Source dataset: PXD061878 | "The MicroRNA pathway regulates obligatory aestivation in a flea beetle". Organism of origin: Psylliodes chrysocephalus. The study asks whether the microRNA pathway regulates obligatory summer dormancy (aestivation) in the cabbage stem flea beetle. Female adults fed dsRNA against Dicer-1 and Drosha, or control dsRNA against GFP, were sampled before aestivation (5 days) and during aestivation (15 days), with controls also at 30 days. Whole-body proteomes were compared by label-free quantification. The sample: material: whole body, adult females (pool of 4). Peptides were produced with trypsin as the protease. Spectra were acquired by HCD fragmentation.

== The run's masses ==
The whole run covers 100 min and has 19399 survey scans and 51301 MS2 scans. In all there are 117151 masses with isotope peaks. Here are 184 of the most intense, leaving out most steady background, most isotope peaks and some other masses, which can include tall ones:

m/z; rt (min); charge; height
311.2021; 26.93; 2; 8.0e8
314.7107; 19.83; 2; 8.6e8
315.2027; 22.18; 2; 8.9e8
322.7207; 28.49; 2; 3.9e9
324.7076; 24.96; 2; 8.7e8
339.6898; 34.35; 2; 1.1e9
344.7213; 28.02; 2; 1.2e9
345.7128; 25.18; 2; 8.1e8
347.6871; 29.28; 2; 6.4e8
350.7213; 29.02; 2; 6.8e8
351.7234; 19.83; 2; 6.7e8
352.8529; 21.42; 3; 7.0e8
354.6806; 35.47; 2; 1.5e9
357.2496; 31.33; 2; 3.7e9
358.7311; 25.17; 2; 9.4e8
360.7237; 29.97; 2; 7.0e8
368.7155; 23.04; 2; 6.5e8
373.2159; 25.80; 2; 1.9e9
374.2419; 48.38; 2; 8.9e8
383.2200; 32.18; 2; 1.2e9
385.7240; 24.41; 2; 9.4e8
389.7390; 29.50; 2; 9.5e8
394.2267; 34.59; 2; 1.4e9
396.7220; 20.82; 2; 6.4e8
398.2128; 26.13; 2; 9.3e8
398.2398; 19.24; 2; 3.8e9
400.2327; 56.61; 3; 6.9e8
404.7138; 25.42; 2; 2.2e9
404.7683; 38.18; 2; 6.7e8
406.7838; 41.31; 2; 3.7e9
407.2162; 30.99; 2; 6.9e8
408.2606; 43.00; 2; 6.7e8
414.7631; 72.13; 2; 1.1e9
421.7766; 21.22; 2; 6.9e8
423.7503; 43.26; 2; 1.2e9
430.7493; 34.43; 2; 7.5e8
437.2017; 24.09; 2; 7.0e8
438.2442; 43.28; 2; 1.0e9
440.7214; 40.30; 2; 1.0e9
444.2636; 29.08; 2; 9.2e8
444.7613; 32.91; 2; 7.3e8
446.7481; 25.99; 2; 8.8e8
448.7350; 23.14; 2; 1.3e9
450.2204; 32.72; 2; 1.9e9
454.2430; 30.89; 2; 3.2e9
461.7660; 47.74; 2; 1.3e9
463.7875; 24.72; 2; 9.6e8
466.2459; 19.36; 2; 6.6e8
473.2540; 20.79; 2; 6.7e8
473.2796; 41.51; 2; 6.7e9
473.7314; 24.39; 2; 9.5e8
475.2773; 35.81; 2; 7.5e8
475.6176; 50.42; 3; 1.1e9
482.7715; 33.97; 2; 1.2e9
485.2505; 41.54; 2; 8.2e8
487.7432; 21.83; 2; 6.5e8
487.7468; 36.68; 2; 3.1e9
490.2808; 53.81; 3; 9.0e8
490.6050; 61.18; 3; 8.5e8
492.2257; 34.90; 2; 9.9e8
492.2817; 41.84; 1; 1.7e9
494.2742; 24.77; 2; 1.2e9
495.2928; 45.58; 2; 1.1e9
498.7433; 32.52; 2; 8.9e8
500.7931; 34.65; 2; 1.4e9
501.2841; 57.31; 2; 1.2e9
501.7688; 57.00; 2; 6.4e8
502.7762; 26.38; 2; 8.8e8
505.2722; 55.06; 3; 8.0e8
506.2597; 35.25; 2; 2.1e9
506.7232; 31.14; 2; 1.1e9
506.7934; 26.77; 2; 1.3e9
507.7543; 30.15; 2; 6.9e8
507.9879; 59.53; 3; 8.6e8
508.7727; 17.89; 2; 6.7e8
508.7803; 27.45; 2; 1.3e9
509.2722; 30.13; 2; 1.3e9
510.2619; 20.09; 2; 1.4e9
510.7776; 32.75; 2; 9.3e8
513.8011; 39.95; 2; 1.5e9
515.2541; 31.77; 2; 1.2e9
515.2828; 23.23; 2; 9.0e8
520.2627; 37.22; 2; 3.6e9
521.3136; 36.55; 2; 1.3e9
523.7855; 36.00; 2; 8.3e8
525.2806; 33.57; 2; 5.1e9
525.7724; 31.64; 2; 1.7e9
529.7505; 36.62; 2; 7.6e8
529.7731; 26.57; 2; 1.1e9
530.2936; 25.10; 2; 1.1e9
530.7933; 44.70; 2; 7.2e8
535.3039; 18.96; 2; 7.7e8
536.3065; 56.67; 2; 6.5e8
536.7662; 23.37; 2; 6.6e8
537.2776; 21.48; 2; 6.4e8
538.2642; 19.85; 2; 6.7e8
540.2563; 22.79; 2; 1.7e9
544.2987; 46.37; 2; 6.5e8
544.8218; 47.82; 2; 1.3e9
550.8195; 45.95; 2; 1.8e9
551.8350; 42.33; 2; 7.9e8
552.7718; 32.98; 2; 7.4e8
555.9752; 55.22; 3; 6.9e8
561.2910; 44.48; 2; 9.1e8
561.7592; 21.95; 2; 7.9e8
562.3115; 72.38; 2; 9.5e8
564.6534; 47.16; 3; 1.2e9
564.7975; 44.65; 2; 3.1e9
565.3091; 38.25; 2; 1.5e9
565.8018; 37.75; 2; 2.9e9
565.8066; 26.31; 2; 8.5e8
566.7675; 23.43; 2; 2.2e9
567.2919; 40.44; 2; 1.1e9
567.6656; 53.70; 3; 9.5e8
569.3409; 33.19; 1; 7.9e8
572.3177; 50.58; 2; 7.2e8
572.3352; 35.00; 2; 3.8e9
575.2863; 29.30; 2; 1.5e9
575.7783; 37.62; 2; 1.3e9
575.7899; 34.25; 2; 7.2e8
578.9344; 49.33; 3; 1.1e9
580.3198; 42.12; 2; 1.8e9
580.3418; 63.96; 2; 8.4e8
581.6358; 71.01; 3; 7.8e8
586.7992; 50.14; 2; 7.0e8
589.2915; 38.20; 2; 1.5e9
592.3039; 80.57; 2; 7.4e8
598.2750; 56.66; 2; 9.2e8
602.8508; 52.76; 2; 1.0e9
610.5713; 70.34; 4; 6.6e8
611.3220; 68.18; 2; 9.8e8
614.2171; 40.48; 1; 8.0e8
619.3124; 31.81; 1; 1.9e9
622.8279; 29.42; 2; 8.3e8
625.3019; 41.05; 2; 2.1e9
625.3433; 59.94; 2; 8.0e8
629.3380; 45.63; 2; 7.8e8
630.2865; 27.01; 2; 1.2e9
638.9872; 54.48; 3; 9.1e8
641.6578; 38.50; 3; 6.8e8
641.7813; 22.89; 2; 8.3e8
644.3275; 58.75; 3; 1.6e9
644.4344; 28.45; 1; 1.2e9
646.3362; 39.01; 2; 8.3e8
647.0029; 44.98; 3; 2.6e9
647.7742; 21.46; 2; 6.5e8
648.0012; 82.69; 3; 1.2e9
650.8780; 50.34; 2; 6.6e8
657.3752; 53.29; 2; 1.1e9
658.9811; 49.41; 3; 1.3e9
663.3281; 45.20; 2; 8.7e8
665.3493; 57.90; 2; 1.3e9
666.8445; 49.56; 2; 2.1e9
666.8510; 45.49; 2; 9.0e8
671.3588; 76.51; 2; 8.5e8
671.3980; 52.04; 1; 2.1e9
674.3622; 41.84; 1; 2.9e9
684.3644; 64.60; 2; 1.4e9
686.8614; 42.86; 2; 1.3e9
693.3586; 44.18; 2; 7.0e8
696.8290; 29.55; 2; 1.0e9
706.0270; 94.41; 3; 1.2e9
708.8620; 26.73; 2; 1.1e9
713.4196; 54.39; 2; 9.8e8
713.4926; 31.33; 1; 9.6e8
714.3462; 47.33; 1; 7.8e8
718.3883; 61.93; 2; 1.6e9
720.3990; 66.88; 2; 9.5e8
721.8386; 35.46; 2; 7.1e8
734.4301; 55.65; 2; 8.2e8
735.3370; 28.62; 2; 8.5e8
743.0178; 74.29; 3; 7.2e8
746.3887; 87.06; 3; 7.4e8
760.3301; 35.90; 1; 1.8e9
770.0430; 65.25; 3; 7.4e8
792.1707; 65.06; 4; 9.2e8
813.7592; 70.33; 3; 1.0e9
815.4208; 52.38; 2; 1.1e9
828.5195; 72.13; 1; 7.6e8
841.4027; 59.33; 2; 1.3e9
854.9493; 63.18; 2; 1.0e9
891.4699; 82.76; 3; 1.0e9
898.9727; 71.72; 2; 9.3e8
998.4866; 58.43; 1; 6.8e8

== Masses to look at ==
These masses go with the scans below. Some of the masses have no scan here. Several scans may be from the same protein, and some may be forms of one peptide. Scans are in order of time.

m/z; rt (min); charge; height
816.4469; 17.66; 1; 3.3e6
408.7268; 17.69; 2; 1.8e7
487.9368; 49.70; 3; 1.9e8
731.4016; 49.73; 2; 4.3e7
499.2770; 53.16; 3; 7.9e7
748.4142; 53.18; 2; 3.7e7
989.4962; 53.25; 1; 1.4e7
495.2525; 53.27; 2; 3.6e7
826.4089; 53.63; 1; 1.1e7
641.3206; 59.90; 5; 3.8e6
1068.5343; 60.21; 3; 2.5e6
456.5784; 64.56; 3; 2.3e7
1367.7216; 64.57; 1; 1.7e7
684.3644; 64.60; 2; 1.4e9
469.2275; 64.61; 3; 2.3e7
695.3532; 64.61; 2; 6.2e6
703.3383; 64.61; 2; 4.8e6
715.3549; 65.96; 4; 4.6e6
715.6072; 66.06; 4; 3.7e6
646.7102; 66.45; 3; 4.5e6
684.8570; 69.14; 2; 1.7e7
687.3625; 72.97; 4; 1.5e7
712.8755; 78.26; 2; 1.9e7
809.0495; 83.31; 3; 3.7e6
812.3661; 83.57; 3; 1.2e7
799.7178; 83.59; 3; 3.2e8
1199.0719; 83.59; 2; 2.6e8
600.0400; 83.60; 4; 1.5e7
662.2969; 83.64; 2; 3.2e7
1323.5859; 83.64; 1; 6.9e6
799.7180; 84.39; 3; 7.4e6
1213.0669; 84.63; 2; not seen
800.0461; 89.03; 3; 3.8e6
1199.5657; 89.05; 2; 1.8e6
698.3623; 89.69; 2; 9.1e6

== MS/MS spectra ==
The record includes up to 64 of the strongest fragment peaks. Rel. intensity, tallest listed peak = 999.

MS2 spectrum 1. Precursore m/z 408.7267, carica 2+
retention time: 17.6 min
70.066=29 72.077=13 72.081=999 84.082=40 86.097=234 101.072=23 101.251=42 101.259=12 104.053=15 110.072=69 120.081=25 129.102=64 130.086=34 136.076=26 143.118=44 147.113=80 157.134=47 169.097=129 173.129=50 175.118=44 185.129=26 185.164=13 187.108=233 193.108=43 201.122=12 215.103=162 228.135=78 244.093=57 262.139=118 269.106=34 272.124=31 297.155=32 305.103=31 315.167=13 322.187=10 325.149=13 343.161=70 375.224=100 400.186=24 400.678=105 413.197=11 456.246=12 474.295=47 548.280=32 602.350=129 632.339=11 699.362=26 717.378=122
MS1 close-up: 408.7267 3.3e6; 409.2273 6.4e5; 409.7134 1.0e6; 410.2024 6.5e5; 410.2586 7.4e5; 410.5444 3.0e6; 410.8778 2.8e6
Candidates, best first:
  VDGAVLDK [99%]
Protein: arginine kinase (PSYICH_LOCUS4145, A0A9P0CNS8)
Assigned peaks:
72.081	immonium V
84.082	immonium K-NH3
86.097	immonium L/I
129.102	y1-H2O
130.086	y1-NH3
147.113	y1
187.108	a2
215.103	b2
228.135	int. GAV
244.093	int. DGA
262.139	y2
272.124	b3
315.167	a4
325.149	b4-H2O
343.161	b4
375.224	y3
474.295	y4
602.350	y6
699.362	y7-H2O
717.378	y7

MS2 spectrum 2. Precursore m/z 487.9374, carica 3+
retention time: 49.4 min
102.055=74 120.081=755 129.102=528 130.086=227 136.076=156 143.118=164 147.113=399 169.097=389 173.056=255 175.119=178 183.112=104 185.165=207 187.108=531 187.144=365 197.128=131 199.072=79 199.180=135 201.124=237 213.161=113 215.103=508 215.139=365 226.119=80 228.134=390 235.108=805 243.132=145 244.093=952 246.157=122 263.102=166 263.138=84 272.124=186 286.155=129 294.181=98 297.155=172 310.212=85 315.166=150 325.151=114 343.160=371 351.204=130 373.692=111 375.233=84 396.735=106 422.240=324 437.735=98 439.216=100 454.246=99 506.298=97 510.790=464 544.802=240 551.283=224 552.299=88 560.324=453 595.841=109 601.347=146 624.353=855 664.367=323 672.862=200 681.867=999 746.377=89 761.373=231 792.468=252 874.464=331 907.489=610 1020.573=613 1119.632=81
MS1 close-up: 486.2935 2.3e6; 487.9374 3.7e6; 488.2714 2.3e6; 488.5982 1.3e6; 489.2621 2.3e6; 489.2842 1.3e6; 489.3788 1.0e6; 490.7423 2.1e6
Compared with scan 1, this peptide measures about 645.35 Da heavier. Shared peaks include that scan's b2, b3, b4 and y1. Shifted by that mass: scan 1's y2 to 907.489 (y8 here), y3 to 1020.573 (y9 here), y4 to 1119.632 (y10 here).
Candidates, best first:
  VDGAVLDKLEAGFK [99%]
Protein: arginine kinase (PSYICH_LOCUS4145, A0A9P0CNS8)
Assigned peaks:
102.055	immonium E
120.081	immonium F
129.102	y1-H2O
130.086	y1-NH3
147.113	y1
173.056	int. DG
185.165	int. VL-CO
187.108	a2
213.161	int. VL
215.103	b2
215.139	int. LE-CO
228.134	int. GAV
243.132	int. LE
244.093	int. DGA
272.124	b3
294.181	y2
315.166	a4
325.151	b4-H2O
343.160	b4
351.204	y3
396.735	y7^2
422.240	y4
454.246	y8^2
510.790	y9^2
551.283	y5
560.324	y10^2
595.841	y11^2
624.353	y12^2
664.367	y6
672.862	y13-H2O^2
681.867	y13^2
792.468	y7
907.489	y8
1020.573	y9
1119.632	y10

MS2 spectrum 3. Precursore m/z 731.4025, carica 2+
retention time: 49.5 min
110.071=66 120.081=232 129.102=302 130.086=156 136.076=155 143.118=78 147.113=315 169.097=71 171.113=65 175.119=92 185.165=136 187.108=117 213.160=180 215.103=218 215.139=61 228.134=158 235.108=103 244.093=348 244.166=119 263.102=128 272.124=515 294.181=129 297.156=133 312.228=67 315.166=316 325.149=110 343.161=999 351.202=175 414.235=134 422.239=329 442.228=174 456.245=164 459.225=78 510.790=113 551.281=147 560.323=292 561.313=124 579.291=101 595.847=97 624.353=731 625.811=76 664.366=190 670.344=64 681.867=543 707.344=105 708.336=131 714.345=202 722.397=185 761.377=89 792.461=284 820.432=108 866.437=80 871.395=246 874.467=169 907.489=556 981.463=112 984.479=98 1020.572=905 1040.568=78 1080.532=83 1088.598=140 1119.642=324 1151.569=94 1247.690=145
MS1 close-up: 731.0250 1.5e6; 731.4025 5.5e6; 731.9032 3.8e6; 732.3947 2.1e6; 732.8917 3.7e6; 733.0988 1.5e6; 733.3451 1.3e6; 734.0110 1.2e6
Same neutral mass as scan 2, at another charge and at about the same time. The peaks in common include that scan's y8, y9, y9^2, y10, y10^2, y11^2, y12^2 and y13^2.
Candidates, best first:
  VDGAVLDKLEAGFK [99%]
Protein: arginine kinase (PSYICH_LOCUS4145, A0A9P0CNS8)
Assigned peaks:
120.081	immonium F
129.102	y1-H2O
130.086	y1-NH3
143.118	int. AV-CO
147.113	y1
171.113	int. AV
185.165	int. VL-CO
187.108	a2
213.160	int. VL
215.103	b2
228.134	int. GAV
244.093	int. DGA
272.124	b3
294.181	y2
315.166	a4
325.149	b4-H2O
343.161	b4
351.202	y3
414.235	a5
422.239	y4
442.228	b5
510.790	y9^2
551.281	y5
560.323	y10^2
595.847	y11^2
624.353	y12^2
664.366	y6
670.344	b7
681.867	y13^2
722.397	prec-H2O^2
792.461	y7
907.489	y8
1020.572	y9
1040.568	b10
1119.642	y10
1247.690	y12

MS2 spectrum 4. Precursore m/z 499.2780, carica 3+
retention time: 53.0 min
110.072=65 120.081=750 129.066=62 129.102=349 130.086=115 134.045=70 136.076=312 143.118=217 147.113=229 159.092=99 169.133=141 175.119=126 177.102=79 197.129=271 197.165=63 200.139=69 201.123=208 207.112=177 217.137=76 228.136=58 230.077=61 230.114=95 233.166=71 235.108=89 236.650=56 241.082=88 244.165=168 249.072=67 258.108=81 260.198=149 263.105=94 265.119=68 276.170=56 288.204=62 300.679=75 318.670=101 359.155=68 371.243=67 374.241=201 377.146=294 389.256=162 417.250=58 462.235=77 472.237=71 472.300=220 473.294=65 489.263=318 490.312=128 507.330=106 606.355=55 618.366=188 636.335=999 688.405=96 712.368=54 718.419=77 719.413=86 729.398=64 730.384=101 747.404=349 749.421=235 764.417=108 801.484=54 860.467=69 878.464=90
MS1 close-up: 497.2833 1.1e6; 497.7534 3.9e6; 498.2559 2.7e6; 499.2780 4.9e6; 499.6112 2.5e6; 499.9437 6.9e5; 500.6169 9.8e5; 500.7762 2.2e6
Candidates, best first:
  KFLTQEIFDNLK [99%]
Protein: arginine kinase (PSYICH_LOCUS4145, A0A9P0CNS8)
Assigned peaks:
120.081	immonium F
129.102	y1-H2O
130.086	y1-NH3
147.113	y1
200.139	int. NL-CO
228.136	int. NL
230.077	int. DN
230.114	int. TQ
235.108	int. FD-CO
236.650	b4-H2O^2
258.108	int. QE
260.198	y2
263.105	int. FD
276.170	b2
300.679	b5-H2O^2
318.670	y5^2
359.155	int. TQE
371.243	b3-H2O
374.241	y3
377.146	int. FDN
389.256	b3
472.237	y4-NH3
489.263	y4
618.366	b5
636.335	y5
719.413	a6
729.398	b6-H2O
730.384	b6-NH3
747.404	b6
749.421	y6
878.464	y7

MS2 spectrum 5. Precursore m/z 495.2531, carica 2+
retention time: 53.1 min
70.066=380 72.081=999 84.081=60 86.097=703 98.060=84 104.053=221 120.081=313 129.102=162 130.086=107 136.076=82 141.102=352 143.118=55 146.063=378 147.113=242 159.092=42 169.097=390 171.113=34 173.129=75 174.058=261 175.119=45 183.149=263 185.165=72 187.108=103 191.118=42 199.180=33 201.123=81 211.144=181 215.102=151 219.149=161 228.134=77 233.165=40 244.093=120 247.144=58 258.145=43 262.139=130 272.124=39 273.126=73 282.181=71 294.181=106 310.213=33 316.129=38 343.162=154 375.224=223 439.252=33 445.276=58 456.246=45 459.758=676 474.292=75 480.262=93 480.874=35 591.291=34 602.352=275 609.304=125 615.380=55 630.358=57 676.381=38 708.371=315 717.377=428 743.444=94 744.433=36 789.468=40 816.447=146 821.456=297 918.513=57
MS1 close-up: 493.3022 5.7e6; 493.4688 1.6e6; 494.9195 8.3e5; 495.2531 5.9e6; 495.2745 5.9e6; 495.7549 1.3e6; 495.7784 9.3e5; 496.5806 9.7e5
Compared with scan 1, the neutral mass is about 173.05 Da heavier. The peaks in common include scan 1's y1, y2, y3, y4, y6 and y7.
Candidates, best first:
  [Acetyl]-MVDGAVLDK [99%]
Protein: arginine kinase (PSYICH_LOCUS4145, A0A9P0CNS8)
Assigned peaks:
72.081	immonium V
84.081	immonium K-NH3
86.097	immonium L/I
104.053	immonium M
129.102	y1-H2O
130.086	y1-NH3
143.118	int. AV-CO
146.063	a1
147.113	y1
171.113	int. AV
174.058	b1
187.108	int. VD-CO
215.102	int. VD
228.134	int. GAV
244.093	int. DGA
262.139	y2
272.124	int. VDG
273.126	b2
343.162	int. VDGA
375.224	y3
474.292	y4
602.352	y6
717.377	y7
816.447	y8

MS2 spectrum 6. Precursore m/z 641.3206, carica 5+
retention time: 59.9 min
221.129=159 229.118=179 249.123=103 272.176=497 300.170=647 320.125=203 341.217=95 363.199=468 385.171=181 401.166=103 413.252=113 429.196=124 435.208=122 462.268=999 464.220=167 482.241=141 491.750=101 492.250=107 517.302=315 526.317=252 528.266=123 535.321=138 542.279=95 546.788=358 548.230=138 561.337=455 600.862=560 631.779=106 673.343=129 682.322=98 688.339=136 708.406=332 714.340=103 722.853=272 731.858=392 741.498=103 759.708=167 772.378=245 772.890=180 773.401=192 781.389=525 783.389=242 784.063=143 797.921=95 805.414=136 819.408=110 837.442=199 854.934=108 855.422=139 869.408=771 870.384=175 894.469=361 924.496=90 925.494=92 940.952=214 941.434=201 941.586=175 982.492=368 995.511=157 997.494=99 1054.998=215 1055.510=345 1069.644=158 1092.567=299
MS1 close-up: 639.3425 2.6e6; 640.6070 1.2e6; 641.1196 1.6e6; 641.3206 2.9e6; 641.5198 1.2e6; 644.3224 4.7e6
Candidates, best first:
  TDKHPPKNWGDVSVFGDLDPTGEFVVSTR via the M+2 peak [99%]
Protein: arginine kinase (PSYICH_LOCUS4145, A0A9P0CNS8)
Assigned peaks:
229.118	int. DL
320.125	int. FGD
363.199	y3
385.171	int. PTGE
401.166	int. GDLD
462.268	y4
464.220	b4-H2O
482.241	b4
546.788	y10^2
561.337	y5
688.339	b12^2
708.406	y6
722.853	b13-H2O^2
731.858	b13^2
772.378	b14-H2O^2
772.890	b14-NH3^2
781.389	b14^2
837.442	y7
854.934	b15^2
894.469	y8
940.952	b17^2
995.511	y9
997.494	b18^2
1054.998	b19^2
1092.567	y10

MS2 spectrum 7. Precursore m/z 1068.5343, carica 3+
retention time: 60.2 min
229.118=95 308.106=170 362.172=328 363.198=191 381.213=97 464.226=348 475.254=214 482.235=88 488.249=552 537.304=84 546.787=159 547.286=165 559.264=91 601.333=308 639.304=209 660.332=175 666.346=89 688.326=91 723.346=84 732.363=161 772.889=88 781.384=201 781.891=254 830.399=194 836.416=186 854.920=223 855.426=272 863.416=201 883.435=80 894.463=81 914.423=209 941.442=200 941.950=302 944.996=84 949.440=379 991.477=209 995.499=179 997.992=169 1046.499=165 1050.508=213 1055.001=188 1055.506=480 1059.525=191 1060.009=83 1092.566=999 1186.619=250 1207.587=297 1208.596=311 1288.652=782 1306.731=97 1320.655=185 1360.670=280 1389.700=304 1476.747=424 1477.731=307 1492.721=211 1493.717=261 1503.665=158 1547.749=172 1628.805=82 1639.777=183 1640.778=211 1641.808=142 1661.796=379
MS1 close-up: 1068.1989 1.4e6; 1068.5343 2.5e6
Candidates, best first:
  TDKHPPKNWGDVSVFGDLDPTGEFVVSTR via the M+3 peak [90%]
Protein: arginine kinase (PSYICH_LOCUS4145, A0A9P0CNS8)
Assigned peaks:
363.198	y3
464.226	b4-H2O
475.254	int. EFVV
482.235	b4
546.787	y10^2
547.286	y10^2 13C
723.346	b13-NH3^2
781.384	b14^2
781.891	b14^2 13C
854.920	b15^2
855.426	b15^2 13C
883.435	b16^2
894.463	y8
995.499	y9
1046.499	b19-NH3^2
1055.001	b19^2
1055.506	b19^2 13C
1092.566	y10
1207.587	y11
1208.596	y11 13C
1320.655	y12
1492.721	y14
1493.717	y14 13C
1639.777	y15
1640.778	y15 13C

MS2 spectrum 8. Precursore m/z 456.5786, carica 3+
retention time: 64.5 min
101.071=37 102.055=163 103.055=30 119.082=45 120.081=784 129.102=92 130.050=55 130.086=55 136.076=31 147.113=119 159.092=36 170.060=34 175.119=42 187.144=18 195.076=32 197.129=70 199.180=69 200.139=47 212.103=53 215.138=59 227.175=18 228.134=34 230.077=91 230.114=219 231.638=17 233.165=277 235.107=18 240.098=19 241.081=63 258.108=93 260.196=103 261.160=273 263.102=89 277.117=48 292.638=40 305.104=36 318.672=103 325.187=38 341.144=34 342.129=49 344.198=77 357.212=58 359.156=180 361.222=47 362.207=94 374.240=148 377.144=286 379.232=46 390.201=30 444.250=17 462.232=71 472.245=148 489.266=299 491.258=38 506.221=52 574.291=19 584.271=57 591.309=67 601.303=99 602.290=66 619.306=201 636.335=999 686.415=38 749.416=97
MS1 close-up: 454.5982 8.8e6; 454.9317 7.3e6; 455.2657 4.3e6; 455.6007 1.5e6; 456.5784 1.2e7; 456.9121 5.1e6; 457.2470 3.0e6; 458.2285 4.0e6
Compared with scan 4, this peptide measures about 128.10 Da lighter. Recurring here: scan 4's y1, y2, y3, y4, y5, y5^2 and y6. Moved by the same mass: scan 4's b3 to 261.160 (b2 here), b6 to 619.306 (b5 here).
Candidates, best first:
  FLTQEIFDNLK [99%]
Protein: arginine kinase (PSYICH_LOCUS4145, A0A9P0CNS8)
Assigned peaks:
101.071	immonium Q
102.055	immonium E
120.081	immonium F
129.102	y1-H2O
130.086	y1-NH3
147.113	y1
187.144	int. LT-CO
197.129	int. LT-H2O
200.139	int. NL-CO
212.103	int. TQ-H2O
215.138	int. LT
228.134	int. NL
230.077	int. DN
230.114	int. TQ
233.165	a2
235.107	int. FD-CO
240.098	int. QE-H2O
258.108	int. QE
260.196	y2
261.160	b2
263.102	int. FD
318.672	y5^2
341.144	int. TQE-H2O
344.198	b3-H2O
357.212	y3-NH3
359.156	int. TQE
362.207	b3
374.240	y3
377.144	int. FDN
390.201	int. EIF
472.245	y4-NH3
489.266	y4
591.309	a5
601.303	b5-H2O
619.306	b5
636.335	y5
749.416	y6

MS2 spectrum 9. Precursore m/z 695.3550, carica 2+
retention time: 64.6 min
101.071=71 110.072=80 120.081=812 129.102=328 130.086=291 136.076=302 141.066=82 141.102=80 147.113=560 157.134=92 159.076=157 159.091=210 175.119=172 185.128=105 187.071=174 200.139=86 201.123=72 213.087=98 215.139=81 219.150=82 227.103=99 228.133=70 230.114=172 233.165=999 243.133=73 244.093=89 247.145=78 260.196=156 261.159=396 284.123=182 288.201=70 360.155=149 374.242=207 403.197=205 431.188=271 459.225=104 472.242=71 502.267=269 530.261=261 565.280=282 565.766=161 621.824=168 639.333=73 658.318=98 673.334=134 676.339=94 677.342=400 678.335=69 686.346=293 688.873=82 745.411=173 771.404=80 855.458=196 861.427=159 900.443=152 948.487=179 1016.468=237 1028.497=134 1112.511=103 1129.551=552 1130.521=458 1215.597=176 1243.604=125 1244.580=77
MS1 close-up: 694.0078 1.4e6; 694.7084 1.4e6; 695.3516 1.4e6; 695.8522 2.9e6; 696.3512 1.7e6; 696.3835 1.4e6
Against scan 8, the neutral mass is about 21.98 Da heavier. Shared peaks include scan 8's b2, y1, y2 and y3. Moved by the same mass: scan 8's y5 to 658.318, y6 to 771.404.
Candidates, best first:
  FLTQEIFDNLK + a sodium ion in place of a proton (+21.982 Da) (site open) [90%]
Protein: arginine kinase (PSYICH_LOCUS4145, A0A9P0CNS8)
Assigned peaks:
101.071	immonium Q
120.081	immonium F
129.102	y1-H2O
130.086	y1-NH3
147.113	y1
200.139	int. NL-CO
215.139	int. LT
228.133	int. NL
230.114	int. TQ
233.165	a2
243.133	int. EI
260.196	y2
261.159	b2
374.242	y3
472.242	int. LTQE
565.280	y9^2
621.824	y10^2
658.318	y5
686.346	prec-H2O^2
771.404	y6
900.443	y7
1016.468	b8
1028.497	y8
1112.511	b9-H2O
1129.551	y9
1130.521	b9
1215.597	a10
1243.604	b10

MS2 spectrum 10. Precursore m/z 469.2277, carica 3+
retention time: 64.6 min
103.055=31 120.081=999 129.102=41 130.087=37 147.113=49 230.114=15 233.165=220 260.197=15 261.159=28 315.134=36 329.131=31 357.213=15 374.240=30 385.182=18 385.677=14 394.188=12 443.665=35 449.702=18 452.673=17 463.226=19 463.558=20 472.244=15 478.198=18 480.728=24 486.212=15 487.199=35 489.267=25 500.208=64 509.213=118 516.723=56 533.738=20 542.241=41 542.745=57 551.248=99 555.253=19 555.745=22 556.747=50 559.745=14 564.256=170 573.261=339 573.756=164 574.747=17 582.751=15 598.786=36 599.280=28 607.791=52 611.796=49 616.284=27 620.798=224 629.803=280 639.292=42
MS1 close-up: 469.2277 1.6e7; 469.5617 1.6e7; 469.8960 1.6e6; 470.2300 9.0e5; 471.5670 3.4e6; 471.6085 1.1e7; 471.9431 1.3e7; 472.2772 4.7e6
Against scan 8, this peptide measures about 37.95 Da heavier. Recurring here: scan 8's b2, y1, y2, y3 and y4.
Candidates, best first:
  FLTQEIFDNLK with a calcium ion in place of two protons (+37.947 Da); the site is not settled [90%]
Protein: arginine kinase (PSYICH_LOCUS4145, A0A9P0CNS8)
Assigned peaks:
120.081	immonium F
129.102	y1-H2O
130.087	y1-NH3
147.113	y1
230.114	int. TQ
233.165	a2
260.197	y2
261.159	b2
357.213	y3-NH3
374.240	y3
449.702	y7-H2O^2
463.226	prec-H2O^3
463.558	prec-H2O^3 13C
472.244	y4-NH3
489.267	y4
564.256	y9-H2O^2
573.261	y9^2
620.798	y10-H2O^2
629.803	y10^2

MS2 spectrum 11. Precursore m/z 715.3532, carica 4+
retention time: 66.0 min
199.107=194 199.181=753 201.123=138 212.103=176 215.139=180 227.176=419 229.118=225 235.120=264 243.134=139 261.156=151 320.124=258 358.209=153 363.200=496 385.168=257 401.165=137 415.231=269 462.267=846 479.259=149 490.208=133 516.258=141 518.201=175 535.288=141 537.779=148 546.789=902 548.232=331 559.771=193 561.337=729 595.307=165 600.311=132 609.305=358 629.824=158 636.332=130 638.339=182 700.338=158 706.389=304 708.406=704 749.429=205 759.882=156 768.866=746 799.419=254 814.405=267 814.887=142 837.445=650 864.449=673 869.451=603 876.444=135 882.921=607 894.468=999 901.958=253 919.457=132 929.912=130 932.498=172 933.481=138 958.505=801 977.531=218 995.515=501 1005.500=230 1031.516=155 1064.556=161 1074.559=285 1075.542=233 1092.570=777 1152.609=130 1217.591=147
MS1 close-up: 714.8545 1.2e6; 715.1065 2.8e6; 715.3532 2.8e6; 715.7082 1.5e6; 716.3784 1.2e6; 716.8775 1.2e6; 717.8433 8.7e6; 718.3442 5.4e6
Candidates, best first:
  HPPKNWGDVSVFGDLDPTGEFVVSTR via the M+2 peak [99%]
Protein: arginine kinase (PSYICH_LOCUS4145, A0A9P0CNS8)
Assigned peaks:
199.107	int. PT
201.123	int. DL-CO
229.118	int. DL
235.120	b2
320.124	int. FGD
363.200	y3
401.165	int. GDLD
462.267	y4
516.258	b9^2
537.779	y10-H2O^2
546.789	y10^2
559.771	b10^2
561.337	y5
609.305	b11^2
708.406	y6
768.866	b14^2
837.445	y7
882.921	b16^2
894.468	y8
995.515	y9
1031.516	b9
1074.559	y10-H2O
1075.542	y10-NH3
1092.570	y10

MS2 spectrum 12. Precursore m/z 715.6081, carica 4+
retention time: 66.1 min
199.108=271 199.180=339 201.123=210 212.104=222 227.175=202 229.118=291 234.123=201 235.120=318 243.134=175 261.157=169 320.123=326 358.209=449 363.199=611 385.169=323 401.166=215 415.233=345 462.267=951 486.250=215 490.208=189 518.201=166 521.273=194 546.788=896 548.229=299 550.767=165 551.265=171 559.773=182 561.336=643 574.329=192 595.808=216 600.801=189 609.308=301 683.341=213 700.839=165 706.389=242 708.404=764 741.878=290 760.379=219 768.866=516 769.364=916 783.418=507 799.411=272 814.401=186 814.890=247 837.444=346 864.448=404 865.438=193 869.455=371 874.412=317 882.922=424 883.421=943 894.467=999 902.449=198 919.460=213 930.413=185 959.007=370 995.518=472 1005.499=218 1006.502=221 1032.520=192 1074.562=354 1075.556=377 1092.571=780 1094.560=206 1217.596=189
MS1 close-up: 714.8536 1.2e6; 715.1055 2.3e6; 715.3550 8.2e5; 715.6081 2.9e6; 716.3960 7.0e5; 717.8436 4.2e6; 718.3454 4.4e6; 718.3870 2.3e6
Candidates, best first:
  HPPKNWGDVSVFGDLDPTGEFVVSTR via the M+3 peak [99%]
Protein: arginine kinase (PSYICH_LOCUS4145, A0A9P0CNS8)
Assigned peaks:
199.108	int. PT
201.123	int. DL-CO
229.118	int. DL
235.120	b2
320.123	int. FGD
363.199	y3
385.169	int. PTGE
401.166	int. GDLD
462.267	y4
546.788	y10^2
550.767	b10-H2O^2
551.265	b10-NH3^2
559.773	b10^2
561.336	y5
600.801	b11-NH3^2
609.308	b11^2
708.404	y6
768.866	b14^2
769.364	b14^2 13C
837.444	y7
874.412	b16-NH3^2
882.922	b16^2
883.421	b16^2 13C
894.467	y8
995.518	y9
1074.562	y10-H2O
1092.571	y10
1217.596	b11

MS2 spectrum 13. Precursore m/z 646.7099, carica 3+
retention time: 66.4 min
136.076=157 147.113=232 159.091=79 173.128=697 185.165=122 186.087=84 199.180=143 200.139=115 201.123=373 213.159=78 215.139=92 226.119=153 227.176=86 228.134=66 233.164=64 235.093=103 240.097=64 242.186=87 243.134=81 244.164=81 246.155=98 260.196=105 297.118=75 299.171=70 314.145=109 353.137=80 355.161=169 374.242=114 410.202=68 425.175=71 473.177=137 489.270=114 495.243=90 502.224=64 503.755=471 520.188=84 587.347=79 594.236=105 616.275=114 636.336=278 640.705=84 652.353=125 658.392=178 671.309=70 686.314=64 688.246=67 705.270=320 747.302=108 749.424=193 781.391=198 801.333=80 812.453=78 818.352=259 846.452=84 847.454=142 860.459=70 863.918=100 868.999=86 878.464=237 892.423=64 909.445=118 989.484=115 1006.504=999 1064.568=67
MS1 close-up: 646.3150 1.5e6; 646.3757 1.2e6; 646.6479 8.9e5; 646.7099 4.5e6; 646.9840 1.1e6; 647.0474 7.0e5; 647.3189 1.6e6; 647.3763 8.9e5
Candidates, best first:
  SLLKKFLTQEIFDNLK via the M+1 peak [99%]
Protein: arginine kinase (PSYICH_LOCUS4145, A0A9P0CNS8)
Assigned peaks:
147.113	y1
173.128	a2
199.180	int. LL-CO
200.139	int. NL-CO
201.123	b2
215.139	int. LT
227.176	int. LL
228.134	int. NL
242.186	y2-H2O
243.134	int. EI
260.196	y2
374.242	y3
489.270	y4
495.243	y8-NH3^2
503.755	y8^2
636.336	y5
640.705	prec-NH3^3
749.424	y6
812.453	y13^2
860.459	y7-H2O
868.999	y14^2
878.464	y7
989.484	y8-NH3
1006.504	y8

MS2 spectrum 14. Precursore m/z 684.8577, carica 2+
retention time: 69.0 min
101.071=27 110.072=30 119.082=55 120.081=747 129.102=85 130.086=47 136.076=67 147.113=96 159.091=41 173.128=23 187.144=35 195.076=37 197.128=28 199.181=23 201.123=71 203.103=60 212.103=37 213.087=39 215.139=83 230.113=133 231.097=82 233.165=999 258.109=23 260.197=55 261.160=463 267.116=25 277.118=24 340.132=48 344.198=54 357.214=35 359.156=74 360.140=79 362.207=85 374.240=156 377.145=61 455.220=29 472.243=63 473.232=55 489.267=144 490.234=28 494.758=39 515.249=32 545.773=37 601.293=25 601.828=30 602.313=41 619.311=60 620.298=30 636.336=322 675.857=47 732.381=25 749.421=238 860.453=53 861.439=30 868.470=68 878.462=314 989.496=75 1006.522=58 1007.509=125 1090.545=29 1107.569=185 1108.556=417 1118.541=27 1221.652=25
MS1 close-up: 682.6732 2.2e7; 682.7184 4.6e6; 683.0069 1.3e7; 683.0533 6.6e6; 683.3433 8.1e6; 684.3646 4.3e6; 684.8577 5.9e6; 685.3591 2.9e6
Relative to scan 8, the neutral mass is about 0.99 Da heavier. Shared peaks include scan 8's b2, b3, y1, y2, y3, y4, y5 and y6. Moved by the same mass: scan 8's b5 to 620.298.
Candidates, best first:
  FLTQ[Deamidated]EIFDNLK [98%]
Protein: arginine kinase (PSYICH_LOCUS4145, A0A9P0CNS8)
Assigned peaks:
120.081	immonium F
129.102	y1-H2O
130.086	y1-NH3
147.113	y1
187.144	int. LT-CO
197.128	int. LT-H2O
203.103	int. TQ[Deamidated]-CO
213.087	int. TQ[Deamidated]-H2O
215.139	int. LT
231.097	int. TQ[Deamidated]
233.165	a2
260.197	y2
261.160	b2
344.198	b3-H2O
357.214	y3-NH3
360.140	int. TQ[Deamidated]E
362.207	b3
374.240	y3
377.145	int. FDN
472.243	y4-NH3
489.267	y4
545.773	y9-H2O^2
602.313	y10-H2O^2
619.311	y5-NH3
620.298	b5
636.336	y5
675.857	prec-H2O^2
749.421	y6
860.453	y7-H2O
861.439	y7-NH3
878.462	y7
989.496	y8-H2O
1007.509	y8
1090.545	y9-H2O
1108.556	y9

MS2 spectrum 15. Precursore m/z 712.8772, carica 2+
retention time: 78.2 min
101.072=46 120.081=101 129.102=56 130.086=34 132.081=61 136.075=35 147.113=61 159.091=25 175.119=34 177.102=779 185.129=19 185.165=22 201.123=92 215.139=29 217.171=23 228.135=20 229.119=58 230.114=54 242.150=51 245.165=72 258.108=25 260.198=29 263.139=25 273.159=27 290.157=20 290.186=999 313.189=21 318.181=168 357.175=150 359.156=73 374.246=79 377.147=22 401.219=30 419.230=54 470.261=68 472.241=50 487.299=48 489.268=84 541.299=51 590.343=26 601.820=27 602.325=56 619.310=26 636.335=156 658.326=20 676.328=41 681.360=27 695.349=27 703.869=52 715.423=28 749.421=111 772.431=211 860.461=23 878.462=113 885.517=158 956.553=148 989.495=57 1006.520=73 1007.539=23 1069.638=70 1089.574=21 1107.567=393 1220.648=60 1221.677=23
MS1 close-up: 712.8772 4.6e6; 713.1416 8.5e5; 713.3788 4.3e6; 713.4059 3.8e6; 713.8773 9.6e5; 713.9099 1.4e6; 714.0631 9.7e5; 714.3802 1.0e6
Against scan 8, the neutral mass is about 57.03 Da heavier. Recurring here: scan 8's y1, y2, y4, y5 and y6. Moved by the same mass: that scan's b2 to 318.181, b3 to 419.230, b5 to 676.328.
Candidates, best first:
  [Carbamidomethyl]-FLTQEIFDNLK [85%]
  none of these [15%]
Protein: arginine kinase (PSYICH_LOCUS4145, A0A9P0CNS8)
Assigned peaks:
101.072	immonium Q
120.081	immonium F
129.102	y1-H2O
130.086	y1-NH3
147.113	y1
177.102	a1
215.139	int. LT
228.135	int. NL
230.114	int. TQ
258.108	int. QE
260.198	y2
290.186	a2
318.181	b2
359.156	int. TQE
377.147	int. FDN
401.219	b3-H2O
419.230	b3
472.241	y4-NH3
489.268	y4
601.820	y10-H2O^2
619.310	y5-NH3
636.335	y5
658.326	b5-H2O
676.328	b5
703.869	prec-H2O^2
749.421	y6
878.462	y7
989.495	y8-NH3
1006.520	y8
1107.567	y9
1220.648	y10

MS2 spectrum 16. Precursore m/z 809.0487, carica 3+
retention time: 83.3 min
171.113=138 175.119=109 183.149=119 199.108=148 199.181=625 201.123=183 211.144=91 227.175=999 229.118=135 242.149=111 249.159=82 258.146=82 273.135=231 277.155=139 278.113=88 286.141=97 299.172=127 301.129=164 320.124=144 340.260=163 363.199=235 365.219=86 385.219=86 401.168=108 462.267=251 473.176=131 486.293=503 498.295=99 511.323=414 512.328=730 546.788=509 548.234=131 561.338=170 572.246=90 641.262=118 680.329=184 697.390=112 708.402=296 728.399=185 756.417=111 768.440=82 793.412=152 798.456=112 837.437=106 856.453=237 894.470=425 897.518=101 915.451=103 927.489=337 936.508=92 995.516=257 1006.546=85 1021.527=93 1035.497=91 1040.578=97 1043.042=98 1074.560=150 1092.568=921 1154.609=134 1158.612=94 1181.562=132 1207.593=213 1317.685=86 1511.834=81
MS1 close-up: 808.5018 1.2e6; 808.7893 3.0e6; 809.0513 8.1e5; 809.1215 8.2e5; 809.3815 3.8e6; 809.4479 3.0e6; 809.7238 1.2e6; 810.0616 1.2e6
Candidates, best first:
  NWGDVS[Formyl]VFGDLDPTGEFVVSTR [55%]
  none of these [45%]
Protein: arginine kinase (PSYICH_LOCUS4145, A0A9P0CNS8), if the peptide is right
Assigned peaks:
175.119	y1
273.135	a2
286.141	int. GDL
301.129	b2
320.124	int. FGD
363.199	y3
401.168	int. GDLD
462.267	y4
473.176	b4
546.788	y10^2
561.338	y5
572.246	b5
708.402	y6
894.470	y8
995.516	y9
1074.560	y10-H2O
1092.568	y10
1207.593	y11

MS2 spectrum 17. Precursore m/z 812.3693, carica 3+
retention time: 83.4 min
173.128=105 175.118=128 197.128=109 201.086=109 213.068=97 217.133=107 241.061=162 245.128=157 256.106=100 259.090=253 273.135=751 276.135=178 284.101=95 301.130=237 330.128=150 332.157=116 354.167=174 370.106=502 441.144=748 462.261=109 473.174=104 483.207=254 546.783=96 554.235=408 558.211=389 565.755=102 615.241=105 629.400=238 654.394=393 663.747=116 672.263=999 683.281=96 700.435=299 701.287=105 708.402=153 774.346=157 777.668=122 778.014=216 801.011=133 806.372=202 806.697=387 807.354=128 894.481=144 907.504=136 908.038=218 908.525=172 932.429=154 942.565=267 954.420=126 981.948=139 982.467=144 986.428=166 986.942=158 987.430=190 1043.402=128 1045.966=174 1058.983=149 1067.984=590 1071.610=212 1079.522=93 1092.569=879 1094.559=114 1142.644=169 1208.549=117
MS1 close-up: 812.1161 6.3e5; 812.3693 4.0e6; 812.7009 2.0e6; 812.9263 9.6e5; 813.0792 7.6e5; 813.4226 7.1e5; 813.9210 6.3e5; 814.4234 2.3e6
Candidates, best first:
  NWGDVSVFGDLDPTGEFVVSTR, carrying a potassium ion in place of a proton (+37.956 Da) at an undetermined site [40%]
  none of these [60%]
Protein: arginine kinase (PSYICH_LOCUS4145, A0A9P0CNS8), if the peptide is right
Assigned peaks:
175.118	y1
273.135	a2
284.101	b2-NH3
301.130	b2
462.261	y4
473.174	b4
546.783	y10^2
554.235	b5-H2O
708.402	y6
806.372	prec-H2O^3
806.697	prec-NH3^3
894.481	y8
932.429	y17^2
981.948	y18^2
1058.983	y20-H2O^2
1067.984	y20^2
1092.569	y10

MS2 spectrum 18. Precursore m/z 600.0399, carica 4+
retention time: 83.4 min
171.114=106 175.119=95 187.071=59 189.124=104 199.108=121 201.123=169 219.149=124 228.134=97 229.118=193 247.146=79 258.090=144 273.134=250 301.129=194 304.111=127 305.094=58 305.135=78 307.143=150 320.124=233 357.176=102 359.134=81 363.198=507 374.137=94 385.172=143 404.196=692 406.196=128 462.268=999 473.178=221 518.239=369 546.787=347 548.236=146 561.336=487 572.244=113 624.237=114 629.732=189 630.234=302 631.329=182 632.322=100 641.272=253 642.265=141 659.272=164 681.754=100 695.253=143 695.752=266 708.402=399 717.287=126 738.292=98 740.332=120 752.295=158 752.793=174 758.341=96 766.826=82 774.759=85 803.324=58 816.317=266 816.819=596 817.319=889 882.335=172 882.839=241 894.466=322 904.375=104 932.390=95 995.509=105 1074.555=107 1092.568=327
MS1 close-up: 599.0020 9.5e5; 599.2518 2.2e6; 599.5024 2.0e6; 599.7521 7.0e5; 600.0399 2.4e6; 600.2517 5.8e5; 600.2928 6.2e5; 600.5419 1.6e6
Candidates, best first:
  NWGDVSVFGDLDPTGEFVVSTR [99%]
Protein: arginine kinase (PSYICH_LOCUS4145, A0A9P0CNS8)
Assigned peaks:
175.119	y1
273.134	a2
301.129	b2
320.124	int. FGD
359.134	int. WGD
363.198	y3
385.172	int. PTGE
462.268	y4
473.178	b4
546.787	y10^2
561.336	y5
572.244	b5
641.272	b6-H2O
659.272	b6
708.402	y6
740.332	b7-H2O
758.341	b7
894.466	y8
995.509	y9
1074.555	y10-H2O
1092.568	y10

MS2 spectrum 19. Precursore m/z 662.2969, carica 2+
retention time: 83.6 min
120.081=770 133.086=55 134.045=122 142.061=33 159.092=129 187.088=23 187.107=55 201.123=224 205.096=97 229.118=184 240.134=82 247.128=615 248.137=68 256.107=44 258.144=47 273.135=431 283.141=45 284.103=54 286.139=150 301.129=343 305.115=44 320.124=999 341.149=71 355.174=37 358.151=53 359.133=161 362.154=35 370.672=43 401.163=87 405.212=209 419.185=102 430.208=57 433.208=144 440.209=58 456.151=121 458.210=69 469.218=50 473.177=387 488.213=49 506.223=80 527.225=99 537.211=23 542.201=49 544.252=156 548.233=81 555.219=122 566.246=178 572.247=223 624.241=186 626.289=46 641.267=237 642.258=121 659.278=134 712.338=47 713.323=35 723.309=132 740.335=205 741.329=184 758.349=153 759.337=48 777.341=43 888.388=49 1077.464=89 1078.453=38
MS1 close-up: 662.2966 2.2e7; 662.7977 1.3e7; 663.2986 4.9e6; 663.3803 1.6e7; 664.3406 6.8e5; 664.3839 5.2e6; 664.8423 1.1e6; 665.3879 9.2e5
Compared with scan 18, the neutral mass is about 1073.55 Da lighter. The peaks in common include scan 18's b2, b4, b5, b6 and b7.
Candidates, best first:
  NWGDVSVFGDLD [99%]
Protein: arginine kinase (PSYICH_LOCUS4145, A0A9P0CNS8)
Assigned peaks:
120.081	immonium F
134.045	y1
159.092	immonium W
187.107	int. VS
205.096	int. FG
229.118	y2-H2O
247.128	y2
273.135	a2
284.103	b2-NH3
286.139	int. GDL
301.129	b2
320.124	int. FGD
358.151	b3
359.133	int. WGD
362.154	y3
401.163	y4-H2O
433.208	int. FGDL
456.151	b4-NH3
473.177	b4
544.252	a5
548.233	y5-H2O
555.219	b5-NH3
566.246	y5
572.247	b5
641.267	b6-H2O
642.258	b6-NH3
659.278	b6
740.335	b7-H2O
741.329	b7-NH3
758.349	b7
888.388	b8-NH3
1077.464	b10

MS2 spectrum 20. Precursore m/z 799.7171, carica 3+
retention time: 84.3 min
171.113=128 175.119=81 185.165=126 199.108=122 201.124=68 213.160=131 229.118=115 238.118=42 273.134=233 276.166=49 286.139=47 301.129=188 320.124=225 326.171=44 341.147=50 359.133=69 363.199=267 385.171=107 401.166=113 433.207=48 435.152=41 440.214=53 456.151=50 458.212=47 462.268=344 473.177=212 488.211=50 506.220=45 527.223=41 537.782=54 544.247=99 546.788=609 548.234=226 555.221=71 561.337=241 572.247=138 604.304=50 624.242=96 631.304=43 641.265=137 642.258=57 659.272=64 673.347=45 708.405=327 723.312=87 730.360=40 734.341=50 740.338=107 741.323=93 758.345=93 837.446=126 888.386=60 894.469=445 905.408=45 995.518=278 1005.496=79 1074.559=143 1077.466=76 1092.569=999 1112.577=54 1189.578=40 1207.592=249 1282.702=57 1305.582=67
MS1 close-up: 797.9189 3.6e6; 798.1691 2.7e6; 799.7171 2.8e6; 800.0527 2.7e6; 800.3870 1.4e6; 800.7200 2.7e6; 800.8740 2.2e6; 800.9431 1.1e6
The same neutral mass as scan 18, at another charge. Recurring here: that scan's y3, y4, y5, y6, y8, y9, y10 and y10^2.
Candidates, best first:
  NWGDVSVFGDLDPTGEFVVSTR [99%]
Protein: arginine kinase (PSYICH_LOCUS4145, A0A9P0CNS8)
Assigned peaks:
171.113	int. PT-CO
175.119	y1
199.108	int. PT
201.124	int. DL-CO
229.118	int. DL
273.134	a2
276.166	y2
286.139	int. GDL
301.129	b2
320.124	int. FGD
326.171	int. LDP
359.133	int. WGD
363.199	y3
385.171	int. PTGE
401.166	int. GDLD
433.207	int. FGDL
456.151	b4-NH3
462.268	y4
473.177	b4
537.782	y10-H2O^2
546.788	y10^2
555.221	b5-NH3
561.337	y5
572.247	b5
604.304	y11^2
641.265	b6-H2O
642.258	b6-NH3
659.272	b6
708.405	y6
740.338	b7-H2O
741.323	b7-NH3
758.345	b7
837.446	y7
888.386	b8-NH3
894.469	y8
905.408	b8
995.518	y9
1074.559	y10-H2O
1077.466	b10
1092.569	y10
1189.578	y11-H2O
1207.592	y11
1305.582	b12

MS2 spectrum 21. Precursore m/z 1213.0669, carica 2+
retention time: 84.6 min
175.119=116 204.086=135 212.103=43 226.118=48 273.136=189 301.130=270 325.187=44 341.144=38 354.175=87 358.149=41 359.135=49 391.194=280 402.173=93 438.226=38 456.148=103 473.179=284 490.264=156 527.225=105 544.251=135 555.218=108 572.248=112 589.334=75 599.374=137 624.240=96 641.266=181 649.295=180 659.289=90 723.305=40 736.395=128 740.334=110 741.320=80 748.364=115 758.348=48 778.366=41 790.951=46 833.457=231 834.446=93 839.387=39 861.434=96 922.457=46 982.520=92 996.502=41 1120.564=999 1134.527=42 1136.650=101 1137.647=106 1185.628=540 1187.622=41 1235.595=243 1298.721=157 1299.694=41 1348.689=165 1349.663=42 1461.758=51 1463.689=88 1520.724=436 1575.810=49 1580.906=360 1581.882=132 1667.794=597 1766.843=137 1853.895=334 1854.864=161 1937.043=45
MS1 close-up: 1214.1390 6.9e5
Relative to scan 18, this peptide measures about 27.99 Da heavier. Shared peaks include that scan's b2, b4, b5, b7 and y1. Shifted by that mass: that scan's y3 to 391.194, y4 to 490.264, y5 to 589.334, y6 to 736.395, y8 to 922.457.
Candidates, best first:
  NWGDVSVFGDLDPTGEFVVS[Formyl]TR [65%]
  NWGDVSVFGDLDPTGEFVVST[Formyl]R [25%]
The site of the modification is ambiguous.
Protein: arginine kinase (PSYICH_LOCUS4145, A0A9P0CNS8)
Assigned peaks (top candidate):
175.119	y1
273.136	a2
301.130	b2
358.149	b3
359.135	int. WGD
391.194	y3
456.148	b4-NH3
473.179	b4
490.264	y4
544.251	a5
555.218	b5-NH3
572.248	b5
589.334	y5
641.266	b6-H2O
659.289	b6
736.395	y6
740.334	b7-H2O
741.320	b7-NH3
758.348	b7
922.457	y8
1120.564	y10
1235.595	y11
1348.689	y12
1463.689	y13
1520.724	y14
1667.794	y15
1766.843	y16
1853.895	y17

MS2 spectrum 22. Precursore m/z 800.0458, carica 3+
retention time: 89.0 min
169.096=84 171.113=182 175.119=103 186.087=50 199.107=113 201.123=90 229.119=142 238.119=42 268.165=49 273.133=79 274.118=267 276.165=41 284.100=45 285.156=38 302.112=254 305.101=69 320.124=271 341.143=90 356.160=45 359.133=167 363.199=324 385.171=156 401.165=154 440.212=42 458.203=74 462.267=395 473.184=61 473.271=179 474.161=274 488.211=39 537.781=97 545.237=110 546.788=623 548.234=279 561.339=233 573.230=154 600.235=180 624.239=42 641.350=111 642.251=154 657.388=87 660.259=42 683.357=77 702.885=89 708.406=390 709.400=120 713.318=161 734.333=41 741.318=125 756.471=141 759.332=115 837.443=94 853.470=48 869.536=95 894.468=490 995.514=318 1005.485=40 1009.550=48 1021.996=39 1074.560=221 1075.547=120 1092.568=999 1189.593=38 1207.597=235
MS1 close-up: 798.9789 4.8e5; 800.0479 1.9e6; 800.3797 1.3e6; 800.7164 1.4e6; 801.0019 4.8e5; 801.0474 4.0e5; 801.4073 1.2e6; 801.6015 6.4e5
Compared with scan 18, the neutral mass is about 0.99 Da heavier. Recurring here: scan 18's y3, y4, y5, y6, y8, y9, y10 and y10^2. Moved by the same mass: scan 18's b2 to 302.112, b4 to 474.161, b5 to 573.230, b6 to 660.259, b7 to 759.332.
Candidates, best first:
  N[Deamidated]WGDVSVFGDLDPTGEFVVSTR [98%]
Protein: arginine kinase (PSYICH_LOCUS4145, A0A9P0CNS8)
Assigned peaks:
171.113	int. PT-CO
175.119	y1
199.107	int. PT
201.123	int. DL-CO
229.119	int. DL
274.118	a2
276.165	y2
284.100	b2-H2O
302.112	b2
320.124	int. FGD
359.133	b3
363.199	y3
385.171	int. PTGE
401.165	int. GDLD
458.203	int. WGDV
462.267	y4
474.161	b4
537.781	y10-H2O^2
545.237	a5
546.788	y10^2
561.339	y5
573.230	b5
642.251	b6-H2O
660.259	b6
708.406	y6
741.318	b7-H2O
759.332	b7
837.443	y7
894.468	y8
995.514	y9
1074.560	y10-H2O
1075.547	y10-NH3
1092.568	y10
1189.593	y11-H2O
1207.597	y11

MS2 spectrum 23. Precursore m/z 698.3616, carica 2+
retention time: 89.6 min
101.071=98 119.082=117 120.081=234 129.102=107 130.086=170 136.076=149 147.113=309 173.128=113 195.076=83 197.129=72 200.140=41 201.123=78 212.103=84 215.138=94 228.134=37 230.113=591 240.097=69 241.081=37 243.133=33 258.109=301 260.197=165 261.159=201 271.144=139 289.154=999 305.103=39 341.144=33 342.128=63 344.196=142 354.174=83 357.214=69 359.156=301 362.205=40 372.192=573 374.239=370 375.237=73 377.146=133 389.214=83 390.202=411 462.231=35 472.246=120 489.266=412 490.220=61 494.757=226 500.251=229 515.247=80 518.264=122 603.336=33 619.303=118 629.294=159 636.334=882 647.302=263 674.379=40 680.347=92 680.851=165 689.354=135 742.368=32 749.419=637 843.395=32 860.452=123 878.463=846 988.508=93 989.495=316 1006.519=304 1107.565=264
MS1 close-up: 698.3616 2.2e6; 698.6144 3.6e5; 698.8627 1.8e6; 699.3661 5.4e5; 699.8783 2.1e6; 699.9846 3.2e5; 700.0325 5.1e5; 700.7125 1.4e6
Against scan 8, this peptide measures about 27.99 Da heavier. The peaks in common include that scan's y1, y2, y3, y4, y5 and y6. Shifted by that mass: that scan's b2 to 289.154, b3 to 390.202, b5 to 647.302.
Candidates, best first:
  [Formyl]-FLTQEIFDNLK [90%]
Protein: arginine kinase (PSYICH_LOCUS4145, A0A9P0CNS8)
Assigned peaks:
101.071	immonium Q
120.081	immonium F
129.102	y1-H2O
130.086	y1-NH3
147.113	y1
197.129	int. LT-H2O
200.140	int. NL-CO
212.103	int. TQ-H2O
215.138	int. LT
228.134	int. NL
230.113	int. TQ
240.097	int. QE-H2O
243.133	int. EI
258.109	int. QE
260.197	y2
261.159	a2
271.144	b2-H2O
289.154	b2
341.144	int. TQE-H2O
357.214	y3-NH3
359.156	int. TQE
362.205	a3
372.192	b3-H2O
374.239	y3
377.146	int. FDN
390.202	b3
489.266	y4
494.757	y8-H2O^2
500.251	b4-H2O
518.264	b4
619.303	y5-NH3
629.294	b5-H2O
636.334	y5
647.302	b5
689.354	prec-H2O^2
749.419	y6
860.452	y7-H2O
878.463	y7
988.508	y8-H2O
989.495	y8-NH3
1006.519	y8
1107.565	y9

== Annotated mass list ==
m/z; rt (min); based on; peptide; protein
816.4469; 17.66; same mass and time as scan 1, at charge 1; VDGAVLDK; arginine kinase (A0A9P0CNS8)
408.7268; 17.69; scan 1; VDGAVLDK; arginine kinase (A0A9P0CNS8)
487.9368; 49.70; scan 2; VDGAVLDKLEAGFK; arginine kinase (A0A9P0CNS8)
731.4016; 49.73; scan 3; VDGAVLDKLEAGFK; arginine kinase (A0A9P0CNS8)
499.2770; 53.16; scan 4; KFLTQEIFDNLK; arginine kinase (A0A9P0CNS8)
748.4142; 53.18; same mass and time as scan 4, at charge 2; KFLTQEIFDNLK; arginine kinase (A0A9P0CNS8)
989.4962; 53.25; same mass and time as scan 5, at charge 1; [Acetyl]-MVDGAVLDK; arginine kinase (A0A9P0CNS8)
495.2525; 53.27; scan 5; [Acetyl]-MVDGAVLDK; arginine kinase (A0A9P0CNS8)
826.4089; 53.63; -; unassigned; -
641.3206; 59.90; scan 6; TDKHPPKNWGDVSVFGDLDPTGEFVVSTR via the M+2 peak; arginine kinase (A0A9P0CNS8)
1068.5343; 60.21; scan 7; TDKHPPKNWGDVSVFGDLDPTGEFVVSTR via the M+3 peak; arginine kinase (A0A9P0CNS8)
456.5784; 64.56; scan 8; FLTQEIFDNLK; arginine kinase (A0A9P0CNS8)
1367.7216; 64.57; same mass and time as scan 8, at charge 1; FLTQEIFDNLK; arginine kinase (A0A9P0CNS8)
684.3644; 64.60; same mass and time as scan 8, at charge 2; FLTQEIFDNLK; arginine kinase (A0A9P0CNS8)
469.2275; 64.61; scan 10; FLTQEIFDNLK with a calcium ion in place of two protons (+37.947 Da); the site is not settled; arginine kinase (A0A9P0CNS8)
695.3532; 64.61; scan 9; FLTQEIFDNLK with a sodium ion in place of a proton (+21.982 Da); the site is not settled; arginine kinase (A0A9P0CNS8)
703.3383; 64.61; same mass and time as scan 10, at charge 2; FLTQEIFDNLK plus a calcium ion in place of two protons (+37.947 Da), site not determined; arginine kinase (A0A9P0CNS8)
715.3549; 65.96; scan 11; HPPKNWGDVSVFGDLDPTGEFVVSTR via the M+2 peak; arginine kinase (A0A9P0CNS8)
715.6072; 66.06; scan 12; HPPKNWGDVSVFGDLDPTGEFVVSTR via the M+3 peak; arginine kinase (A0A9P0CNS8)
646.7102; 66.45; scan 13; SLLKKFLTQEIFDNLK via the M+1 peak; arginine kinase (A0A9P0CNS8)
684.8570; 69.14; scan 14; FLTQ[Deamidated]EIFDNLK; arginine kinase (A0A9P0CNS8)
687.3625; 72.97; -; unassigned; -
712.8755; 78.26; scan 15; [Carbamidomethyl]-FLTQEIFDNLK; arginine kinase (A0A9P0CNS8)
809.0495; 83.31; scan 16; NWGDVS[Formyl]VFGDLDPTGEFVVSTR (uncertain); arginine kinase (A0A9P0CNS8), if the peptide is right
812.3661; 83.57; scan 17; NWGDVSVFGDLDPTGEFVVSTR + a potassium ion in place of a proton (+37.956 Da) (site open) (only a guess); arginine kinase (A0A9P0CNS8), if the peptide is right
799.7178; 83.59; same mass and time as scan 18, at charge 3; NWGDVSVFGDLDPTGEFVVSTR; arginine kinase (A0A9P0CNS8)
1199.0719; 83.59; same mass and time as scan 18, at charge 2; NWGDVSVFGDLDPTGEFVVSTR; arginine kinase (A0A9P0CNS8)
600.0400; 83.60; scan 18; NWGDVSVFGDLDPTGEFVVSTR; arginine kinase (A0A9P0CNS8)
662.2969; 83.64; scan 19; NWGDVSVFGDLD; arginine kinase (A0A9P0CNS8)
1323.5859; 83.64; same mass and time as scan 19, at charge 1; NWGDVSVFGDLD; arginine kinase (A0A9P0CNS8)
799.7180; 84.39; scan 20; NWGDVSVFGDLDPTGEFVVSTR; arginine kinase (A0A9P0CNS8)
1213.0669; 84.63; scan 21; NWGDVSVFGDLDPTGEFVVS[Formyl]TR (site uncertain); arginine kinase (A0A9P0CNS8)
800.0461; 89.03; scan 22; N[Deamidated]WGDVSVFGDLDPTGEFVVSTR; arginine kinase (A0A9P0CNS8)
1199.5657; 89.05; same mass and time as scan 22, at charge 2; N[Deamidated]WGDVSVFGDLDPTGEFVVSTR; arginine kinase (A0A9P0CNS8)
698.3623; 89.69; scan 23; [Formyl]-FLTQEIFDNLK; arginine kinase (A0A9P0CNS8)

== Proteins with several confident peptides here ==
- Scans 1, 2, 3, 4, 5, 6, 7, 8, 9, 10, 11, 12, 13, 14, 15, 18, 19, 20, 21, 22 and 23: 10 peptides of arginine kinase (PSYICH_LOCUS4145, A0A9P0CNS8). These scans cover residues 1-15, 24-39 and 96-124 of its 356 residues. Scans 16 and 17 may belong here too.